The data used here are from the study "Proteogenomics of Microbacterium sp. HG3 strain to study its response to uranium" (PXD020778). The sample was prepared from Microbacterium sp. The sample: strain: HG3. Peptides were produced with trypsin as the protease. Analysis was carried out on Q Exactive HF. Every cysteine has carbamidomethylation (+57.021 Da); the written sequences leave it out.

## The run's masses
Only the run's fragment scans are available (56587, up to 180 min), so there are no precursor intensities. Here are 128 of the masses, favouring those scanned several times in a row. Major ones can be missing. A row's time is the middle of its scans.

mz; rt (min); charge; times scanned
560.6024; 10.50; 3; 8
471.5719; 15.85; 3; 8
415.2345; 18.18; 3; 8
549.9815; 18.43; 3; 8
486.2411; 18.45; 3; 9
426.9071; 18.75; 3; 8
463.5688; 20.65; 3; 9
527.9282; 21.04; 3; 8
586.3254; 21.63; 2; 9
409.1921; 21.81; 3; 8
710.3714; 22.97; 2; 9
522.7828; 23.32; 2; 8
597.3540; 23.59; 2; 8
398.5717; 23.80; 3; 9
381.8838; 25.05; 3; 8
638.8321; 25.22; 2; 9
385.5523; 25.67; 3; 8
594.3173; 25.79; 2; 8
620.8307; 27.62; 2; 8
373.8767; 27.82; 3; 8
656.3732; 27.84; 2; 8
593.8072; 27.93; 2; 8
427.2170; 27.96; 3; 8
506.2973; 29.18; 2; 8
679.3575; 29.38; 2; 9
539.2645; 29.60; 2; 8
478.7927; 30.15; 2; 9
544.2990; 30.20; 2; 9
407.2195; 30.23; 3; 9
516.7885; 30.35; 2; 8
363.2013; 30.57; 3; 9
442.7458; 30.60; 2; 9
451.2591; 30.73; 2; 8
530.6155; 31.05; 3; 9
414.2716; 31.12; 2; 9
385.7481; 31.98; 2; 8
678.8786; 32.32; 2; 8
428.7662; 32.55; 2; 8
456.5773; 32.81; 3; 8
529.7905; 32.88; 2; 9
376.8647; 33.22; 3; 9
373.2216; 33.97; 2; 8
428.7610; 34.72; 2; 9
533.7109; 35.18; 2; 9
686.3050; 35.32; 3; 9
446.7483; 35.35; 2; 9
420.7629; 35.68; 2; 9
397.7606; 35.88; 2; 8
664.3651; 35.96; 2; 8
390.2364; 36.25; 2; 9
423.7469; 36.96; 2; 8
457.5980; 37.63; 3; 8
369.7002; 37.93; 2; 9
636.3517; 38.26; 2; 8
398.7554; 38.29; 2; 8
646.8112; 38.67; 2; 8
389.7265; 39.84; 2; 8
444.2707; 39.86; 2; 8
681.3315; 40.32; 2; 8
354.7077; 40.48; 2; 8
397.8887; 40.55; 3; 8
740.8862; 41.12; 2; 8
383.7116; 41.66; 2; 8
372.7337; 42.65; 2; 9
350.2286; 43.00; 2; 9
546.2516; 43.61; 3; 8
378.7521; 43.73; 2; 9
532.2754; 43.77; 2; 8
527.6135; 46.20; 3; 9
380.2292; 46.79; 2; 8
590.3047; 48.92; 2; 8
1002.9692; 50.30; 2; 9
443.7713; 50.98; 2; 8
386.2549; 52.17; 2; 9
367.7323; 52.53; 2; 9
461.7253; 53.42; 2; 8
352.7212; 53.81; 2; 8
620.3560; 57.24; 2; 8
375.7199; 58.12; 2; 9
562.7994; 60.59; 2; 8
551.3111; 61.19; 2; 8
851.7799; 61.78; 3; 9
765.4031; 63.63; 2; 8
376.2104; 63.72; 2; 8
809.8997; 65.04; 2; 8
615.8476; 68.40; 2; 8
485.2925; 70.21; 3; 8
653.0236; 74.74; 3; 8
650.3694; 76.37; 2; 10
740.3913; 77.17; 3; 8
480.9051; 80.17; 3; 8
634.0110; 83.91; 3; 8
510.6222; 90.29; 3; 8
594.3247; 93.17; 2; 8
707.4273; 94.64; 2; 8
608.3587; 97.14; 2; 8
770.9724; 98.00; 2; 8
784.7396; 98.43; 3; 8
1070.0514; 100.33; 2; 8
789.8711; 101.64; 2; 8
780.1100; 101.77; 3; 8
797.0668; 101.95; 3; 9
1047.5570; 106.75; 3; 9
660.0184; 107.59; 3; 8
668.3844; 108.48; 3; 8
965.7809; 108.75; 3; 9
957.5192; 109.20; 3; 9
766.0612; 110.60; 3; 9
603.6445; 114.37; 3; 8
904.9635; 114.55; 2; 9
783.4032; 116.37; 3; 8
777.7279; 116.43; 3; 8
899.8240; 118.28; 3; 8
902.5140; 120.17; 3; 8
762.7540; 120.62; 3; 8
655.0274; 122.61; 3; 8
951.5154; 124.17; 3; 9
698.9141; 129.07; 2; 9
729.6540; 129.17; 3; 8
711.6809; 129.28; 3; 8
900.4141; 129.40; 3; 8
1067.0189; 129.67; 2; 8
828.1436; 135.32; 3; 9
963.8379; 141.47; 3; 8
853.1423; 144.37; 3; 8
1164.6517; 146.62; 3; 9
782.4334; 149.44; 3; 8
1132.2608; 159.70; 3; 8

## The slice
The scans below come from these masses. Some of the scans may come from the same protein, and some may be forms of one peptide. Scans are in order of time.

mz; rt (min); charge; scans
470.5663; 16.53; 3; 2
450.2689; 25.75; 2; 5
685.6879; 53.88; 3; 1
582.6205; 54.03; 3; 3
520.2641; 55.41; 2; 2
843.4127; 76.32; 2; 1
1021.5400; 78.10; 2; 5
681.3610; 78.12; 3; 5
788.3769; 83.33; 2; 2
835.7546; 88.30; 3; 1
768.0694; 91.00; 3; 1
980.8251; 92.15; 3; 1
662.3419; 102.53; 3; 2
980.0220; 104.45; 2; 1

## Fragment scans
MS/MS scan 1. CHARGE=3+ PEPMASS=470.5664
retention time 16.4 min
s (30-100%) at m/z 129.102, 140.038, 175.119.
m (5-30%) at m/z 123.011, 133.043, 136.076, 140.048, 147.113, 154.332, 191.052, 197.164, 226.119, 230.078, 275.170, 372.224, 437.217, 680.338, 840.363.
Best candidate: KLDNVCDKFDR
Match confidence: 90%
Source protein: FHA domain-containing protein (F6W70_12145, A0AAD3X150, Microbacterium maritypicum)
Explained peaks: 133.043 imm. C(cam), 175.119 y1, 437.217 y3, 680.338 y5, 840.363 y6

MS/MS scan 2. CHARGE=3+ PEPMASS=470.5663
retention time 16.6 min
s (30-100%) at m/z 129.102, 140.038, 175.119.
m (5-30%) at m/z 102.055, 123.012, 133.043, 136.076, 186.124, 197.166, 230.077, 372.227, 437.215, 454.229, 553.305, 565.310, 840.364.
Same precursor as scan 1 and at about the same time. The peaks in common include scan 1's y1, y3 and y6.
Best candidate: KLDNVCDKFDR
Match confidence: 90%
Source protein: FHA domain-containing protein (F6W70_12145, A0AAD3X150, Microbacterium maritypicum)
Explained peaks: 133.043 imm. C(cam), 175.119 y1, 437.215 y3, 454.229 b4-NH3, 553.305 b5-NH3, 565.310 y4, 840.364 y6

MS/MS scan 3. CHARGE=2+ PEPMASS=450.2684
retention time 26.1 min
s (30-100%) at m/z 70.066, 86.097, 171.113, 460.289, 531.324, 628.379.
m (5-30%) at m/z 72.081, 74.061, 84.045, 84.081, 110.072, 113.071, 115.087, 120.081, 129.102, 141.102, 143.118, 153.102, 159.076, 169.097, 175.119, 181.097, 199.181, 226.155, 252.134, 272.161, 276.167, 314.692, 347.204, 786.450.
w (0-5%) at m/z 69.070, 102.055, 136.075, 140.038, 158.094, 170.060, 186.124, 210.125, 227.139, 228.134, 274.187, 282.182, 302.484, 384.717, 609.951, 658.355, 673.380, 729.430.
Best candidate: IGTPALATR
Match confidence: 99%
Source protein: Serine hydroxymethyltransferase (NMQ05_05625, A0ACD4B882, Microbacterium maritypicum)
Explained peaks: 70.066 imm. P, 74.061 imm. T, 86.097 imm. L/I, 141.102 int(PA-CO), 143.118 a2, 153.102 b2-H2O, 158.094 y1-NH3, 159.076 int(GT), 169.097 int(PA), 171.113 b2, 175.119 y1, 272.161 b3, 276.167 y2, 282.182 int(PAL), 314.692 y6++, 347.204 y3, 460.289 y4, 531.324 y5, 628.379 y6, 729.430 y7, 786.450 y8

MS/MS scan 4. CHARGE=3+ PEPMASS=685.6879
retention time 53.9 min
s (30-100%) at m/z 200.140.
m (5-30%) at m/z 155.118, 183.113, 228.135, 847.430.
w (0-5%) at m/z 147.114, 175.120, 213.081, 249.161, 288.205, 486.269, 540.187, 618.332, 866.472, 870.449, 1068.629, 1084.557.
Best candidate: unidentified

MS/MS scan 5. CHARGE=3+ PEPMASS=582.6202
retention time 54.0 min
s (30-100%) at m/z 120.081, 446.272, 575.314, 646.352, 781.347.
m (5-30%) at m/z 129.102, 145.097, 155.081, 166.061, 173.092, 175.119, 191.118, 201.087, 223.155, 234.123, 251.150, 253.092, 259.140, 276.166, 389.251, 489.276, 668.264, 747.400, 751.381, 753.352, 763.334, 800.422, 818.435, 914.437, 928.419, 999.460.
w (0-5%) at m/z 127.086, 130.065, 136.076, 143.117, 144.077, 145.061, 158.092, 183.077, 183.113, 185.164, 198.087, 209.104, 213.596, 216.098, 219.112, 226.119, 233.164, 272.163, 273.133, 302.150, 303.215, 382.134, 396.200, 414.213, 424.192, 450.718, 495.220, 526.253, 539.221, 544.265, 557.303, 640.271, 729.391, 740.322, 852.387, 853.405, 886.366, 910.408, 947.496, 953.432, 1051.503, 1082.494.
Best candidate: GSAAHDELFATAEGITR
Match confidence: 99%
Explained peaks: 120.081 imm. F, 145.061 b2, 145.097 int(AT-CO), 155.081 int(AT-H2O), 158.092 y1-NH3, 173.092 int(AT), 175.119 y1, 183.077 int(AE-H2O), 191.118 int(FA-CO), 198.087 b3-H2O, 201.087 int(AE), 209.104 int(AH), 216.098 b3, 219.112 int(FA), 253.092 int(HD), 259.140 y2-NH3, 272.163 int(GIT), 276.166 y2, 382.134 int(HDE), 389.251 y3, 396.200 a5, 424.192 b5, 446.272 y4, 495.220 int(HDEL), 539.221 b6, 557.303 y5-H2O, 575.314 y5, 640.271 a7, 646.352 y6, 668.264 b7, 729.391 y7-H2O, 747.400 y7, 753.352 a8, 763.334 b8-H2O, 781.347 b8, 800.422 y8-H2O, 818.435 y8, 910.408 b9-H2O, 928.419 b9, 947.496 y9-H2O, 999.460 b10, 1082.494 b11-H2O

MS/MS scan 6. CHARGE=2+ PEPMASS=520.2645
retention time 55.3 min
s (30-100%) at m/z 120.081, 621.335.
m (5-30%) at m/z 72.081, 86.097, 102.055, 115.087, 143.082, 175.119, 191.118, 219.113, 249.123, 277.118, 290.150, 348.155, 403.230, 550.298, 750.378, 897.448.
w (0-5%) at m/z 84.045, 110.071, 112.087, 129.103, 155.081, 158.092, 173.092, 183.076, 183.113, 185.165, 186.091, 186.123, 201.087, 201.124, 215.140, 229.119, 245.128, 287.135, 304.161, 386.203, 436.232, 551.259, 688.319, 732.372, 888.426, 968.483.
Best candidate: AAFEAFVER
Match confidence: 99%
Explained peaks: 72.081 imm. V, 84.045 imm. E-H2O, 102.055 imm. E, 112.087 imm. R-NH3, 115.087 a2, 120.081 imm. F, 143.082 b2, 158.092 y1-NH3, 173.092 int(EA-CO), 175.119 y1, 183.076 int(EA-H2O), 191.118 int(AF-CO), 201.087 int(EA), 201.124 int(VE-CO), 219.113 int(AF), 229.119 int(VE), 249.123 int(FE-CO), 277.118 int(FE), 287.135 y2-NH3, 290.150 b3, 304.161 y2, 348.155 int(AFE), 386.203 y3-NH3, 403.230 y3, 550.298 y4, 621.335 y5, 732.372 y6-H2O, 750.378 y6, 897.448 y7, 968.483 y8

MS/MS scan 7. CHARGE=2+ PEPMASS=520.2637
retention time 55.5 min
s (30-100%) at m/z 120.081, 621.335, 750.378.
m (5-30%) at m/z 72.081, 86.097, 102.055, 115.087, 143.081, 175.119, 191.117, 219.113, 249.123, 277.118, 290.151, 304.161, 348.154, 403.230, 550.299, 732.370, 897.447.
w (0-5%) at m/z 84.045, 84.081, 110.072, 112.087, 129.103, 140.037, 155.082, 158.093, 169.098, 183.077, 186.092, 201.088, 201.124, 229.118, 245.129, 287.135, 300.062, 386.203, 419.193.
The same precursor as scan 6 and at about the same time. Shared peaks include that scan's b3, y1, y2, y3, y4, y5, y6 and y7.
Best candidate: AAFEAFVER
Match confidence: 99%
Explained peaks: 72.081 imm. V, 84.045 imm. E-H2O, 102.055 imm. E, 112.087 imm. R-NH3, 115.087 a2, 120.081 imm. F, 143.081 b2, 158.093 y1-NH3, 175.119 y1, 183.077 int(EA-H2O), 191.117 int(AF-CO), 201.088 int(EA), 201.124 int(VE-CO), 219.113 int(AF), 229.118 int(VE), 249.123 int(FE-CO), 277.118 int(FE), 287.135 y2-NH3, 290.151 b3, 304.161 y2, 348.154 int(AFE), 386.203 y3-NH3, 403.230 y3, 419.193 b4, 550.299 y4, 621.335 y5, 732.370 y6-H2O, 750.378 y6, 897.447 y7

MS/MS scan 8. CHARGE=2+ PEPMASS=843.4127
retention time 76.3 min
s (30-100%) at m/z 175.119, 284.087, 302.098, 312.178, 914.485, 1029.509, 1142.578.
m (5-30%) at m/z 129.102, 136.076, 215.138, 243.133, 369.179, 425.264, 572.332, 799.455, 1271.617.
Best candidate: EGDLELDDNLFLHR
Match confidence: 99%
Source protein: FHA domain-containing protein (F6W70_12145, A0AAD3X150, Microbacterium maritypicum)
Explained peaks: 175.119 y1, 215.138 int(LE-CO), 243.133 int(LE), 284.087 b3-H2O, 302.098 b3, 312.178 y2, 425.264 y3, 572.332 y4, 799.455 y6, 914.485 y7, 1029.509 y8

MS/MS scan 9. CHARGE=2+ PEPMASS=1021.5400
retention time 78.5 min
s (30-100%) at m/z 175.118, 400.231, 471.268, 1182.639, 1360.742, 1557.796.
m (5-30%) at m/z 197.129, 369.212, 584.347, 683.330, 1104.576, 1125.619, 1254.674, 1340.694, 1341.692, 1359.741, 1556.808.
Best candidate: LTATVTDSAGGVQAWLAPGAR
Match confidence: 90%
Source protein: FHA domain-containing protein (F6W70_12145, A0AAD3X150, Microbacterium maritypicum)
Explained peaks: 175.118 y1, 197.129 b2-H2O, 369.212 b4-H2O, 400.231 y4, 471.268 y5, 584.347 y6, 1125.619 y11, 1182.639 y12, 1340.694 y14, 1341.692 y14 isotope, 1556.808 y16

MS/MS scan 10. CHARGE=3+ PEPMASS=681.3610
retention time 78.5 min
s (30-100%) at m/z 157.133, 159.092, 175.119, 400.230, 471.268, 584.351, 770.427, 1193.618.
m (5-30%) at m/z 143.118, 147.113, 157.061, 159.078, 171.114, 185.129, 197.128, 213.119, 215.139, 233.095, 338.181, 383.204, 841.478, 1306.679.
The same neutral mass as scan 9, at another charge and at about the same time. Shared peaks include scan 9's y1, y4, y5 and y6.
Best candidate: LTATVTDSAGGVQAWLAPGAR
Match confidence: 90%
Source protein: FHA domain-containing protein (F6W70_12145, A0AAD3X150, Microbacterium maritypicum)
Explained peaks: 157.133 int(LA-CO), 159.092 imm. W, 175.119 y1, 185.129 int(LA), 197.128 b2-H2O, 215.139 b2, 383.204 y4-NH3, 400.230 y4, 471.268 y5, 584.351 y6, 770.427 y7

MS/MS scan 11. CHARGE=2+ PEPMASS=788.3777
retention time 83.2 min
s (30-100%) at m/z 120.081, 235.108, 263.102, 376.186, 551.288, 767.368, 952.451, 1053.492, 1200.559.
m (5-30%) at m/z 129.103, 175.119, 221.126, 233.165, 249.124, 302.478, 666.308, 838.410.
Best candidate: DFLFTNATDYAAAR
Match confidence: 99%
Explained peaks: 120.081 imm. F, 175.119 y1, 221.126 int(FT-CO), 235.108 a2, 249.124 int(FT), 263.102 b2, 376.186 b3, 551.288 y5, 666.308 y6, 767.368 y7, 838.410 y8, 952.451 y9, 1053.492 y10, 1200.559 y11

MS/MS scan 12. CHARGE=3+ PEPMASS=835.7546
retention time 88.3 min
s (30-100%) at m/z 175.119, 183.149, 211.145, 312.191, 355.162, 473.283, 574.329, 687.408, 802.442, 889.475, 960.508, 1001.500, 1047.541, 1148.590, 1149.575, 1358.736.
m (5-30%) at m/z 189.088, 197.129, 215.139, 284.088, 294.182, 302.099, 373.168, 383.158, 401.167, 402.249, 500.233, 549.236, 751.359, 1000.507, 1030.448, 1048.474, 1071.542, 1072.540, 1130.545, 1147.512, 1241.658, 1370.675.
Best candidate: EGDVVTEFNGVPITSASDLTAQVR
Match confidence: 99%
Explained peaks: 175.119 y1, 183.149 int(PI-CO), 189.088 int(TS), 197.129 int(VP), 211.145 int(PI), 215.139 int(IT), 284.088 b3-H2O, 294.182 int(PIT-H2O), 302.099 b3, 312.191 int(PIT), 373.168 a4, 383.158 b4-H2O, 401.167 b4, 402.249 y3, 473.283 y4, 500.233 b5, 574.329 y5, 687.408 y6, 802.442 y7, 889.475 y8, 960.508 y9, 1030.448 b10-H2O, 1047.541 y10, 1048.474 b10, 1147.512 b11, 1148.590 y11, 1358.736 y13

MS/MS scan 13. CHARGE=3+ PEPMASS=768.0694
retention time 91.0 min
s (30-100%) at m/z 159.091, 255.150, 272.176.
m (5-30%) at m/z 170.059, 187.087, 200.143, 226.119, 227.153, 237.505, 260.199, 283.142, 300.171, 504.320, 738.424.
Best candidate: WIFQDKVEFDKQFSPFLK
Match confidence: 60%
Explained peaks: 159.091 imm. W, 260.199 y2, 272.176 a2, 300.171 b2, 504.320 y4, 738.424 y6

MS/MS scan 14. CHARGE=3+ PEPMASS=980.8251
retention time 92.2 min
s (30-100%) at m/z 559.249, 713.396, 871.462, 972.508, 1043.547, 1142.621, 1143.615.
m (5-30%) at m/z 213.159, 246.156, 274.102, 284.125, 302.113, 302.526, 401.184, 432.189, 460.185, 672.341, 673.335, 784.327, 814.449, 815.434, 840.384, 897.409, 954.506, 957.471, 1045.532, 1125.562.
Best candidate: unassigned
Part of the spectrum fits: SADWVIDLGPEGGSGGGQIVATGTPEQIAR/3 at m/z 980.15, with 246.156 y2, 274.102 b3, 460.185 b4, 559.249 b5, 713.396 y6, 871.462 y8, 957.471 b9, 972.508 y9, 1043.547 y10, 1142.621 y11

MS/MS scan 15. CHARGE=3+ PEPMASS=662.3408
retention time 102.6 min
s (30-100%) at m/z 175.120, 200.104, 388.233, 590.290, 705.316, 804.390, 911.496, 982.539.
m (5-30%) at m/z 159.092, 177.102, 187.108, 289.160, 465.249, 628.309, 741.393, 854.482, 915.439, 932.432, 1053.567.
Best candidate: DVLHYLLGAAQVDSDVNR
Match confidence: 99%
Explained peaks: 175.120 y1, 187.108 a2, 200.104 int(AQ), 289.160 y2, 388.233 y3, 465.249 b4, 590.290 y5, 628.309 b5, 705.316 y6, 741.393 b6, 804.390 y7, 854.482 b7, 911.496 b8, 932.432 y8, 982.539 b9, 1053.567 b10

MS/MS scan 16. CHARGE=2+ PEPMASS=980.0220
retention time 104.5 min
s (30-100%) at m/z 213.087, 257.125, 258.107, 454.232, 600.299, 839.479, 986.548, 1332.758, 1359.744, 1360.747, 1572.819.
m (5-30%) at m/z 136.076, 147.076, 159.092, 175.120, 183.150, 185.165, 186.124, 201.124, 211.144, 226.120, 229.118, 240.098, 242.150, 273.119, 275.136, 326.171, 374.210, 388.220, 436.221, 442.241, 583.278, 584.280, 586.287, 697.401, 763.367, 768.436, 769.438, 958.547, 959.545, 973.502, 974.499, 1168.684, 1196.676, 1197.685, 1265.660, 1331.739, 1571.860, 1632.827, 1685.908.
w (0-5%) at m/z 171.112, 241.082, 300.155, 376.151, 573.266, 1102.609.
Best candidate: ARVDALAAAFPLYPDLQQ
Match confidence: 99%
Source protein: Serine hydroxymethyltransferase (NMQ05_05625, A0ACD4B882, Microbacterium maritypicum)
Explained peaks: 136.076 imm. Y, 147.076 y1, 257.125 y2-H2O, 258.107 y2-NH3, 275.136 y2, 300.155 int(DAL), 326.171 int(PDL), 374.210 int(PLY), 376.151 int(YPD), 388.220 y3, 442.241 b4, 454.232 int(PDLQ), 583.278 y5-NH3, 586.287 int(PLYPD), 600.299 y5, 697.401 b7, 763.367 y6, 768.436 b8, 839.479 b9, 958.547 a10, 959.545 a10 isotope, 973.502 y8, 986.548 b10, 1168.684 a12, 1196.676 b12, 1197.685 b12 isotope, 1359.744 b13, 1632.827 y15

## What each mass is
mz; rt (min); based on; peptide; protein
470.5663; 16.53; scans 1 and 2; KLDNVCDKFDR; FHA domain-containing protein (A0AAD3X150)
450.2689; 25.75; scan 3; IGTPALATR; Serine hydroxymethyltransferase (A0ACD4B882)
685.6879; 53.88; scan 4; unknown; -
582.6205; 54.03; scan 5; GSAAHDELFATAEGITR; -
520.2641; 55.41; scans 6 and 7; AAFEAFVER; -
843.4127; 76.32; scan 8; EGDLELDDNLFLHR; FHA domain-containing protein (A0AAD3X150)
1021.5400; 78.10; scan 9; LTATVTDSAGGVQAWLAPGAR; FHA domain-containing protein (A0AAD3X150)
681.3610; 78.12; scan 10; LTATVTDSAGGVQAWLAPGAR; FHA domain-containing protein (A0AAD3X150)
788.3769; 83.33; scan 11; DFLFTNATDYAAAR; -
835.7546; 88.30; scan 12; EGDVVTEFNGVPITSASDLTAQVR; -
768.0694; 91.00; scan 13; WIFQDKVEFDKQFSPFLK (uncertain); -
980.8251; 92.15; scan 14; unknown; -
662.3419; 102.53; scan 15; DVLHYLLGAAQVDSDVNR; -
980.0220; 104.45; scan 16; ARVDALAAAFPLYPDLQQ; Serine hydroxymethyltransferase (A0ACD4B882)

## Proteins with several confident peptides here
- Scans 1, 2, 8, 9 and 10: 3 peptides of FHA domain-containing protein (F6W70_12145, A0AAD3X150, Microbacterium maritypicum). These scans cover residues 32-45, 66-86 and 182-192 of its 245 residues.
- Scans 3 and 16: 2 peptides of Serine hydroxymethyltransferase (NMQ05_05625, A0ACD4B882, Microbacterium maritypicum). These scans cover residues 370-378 and 407-424 of its 424 residues.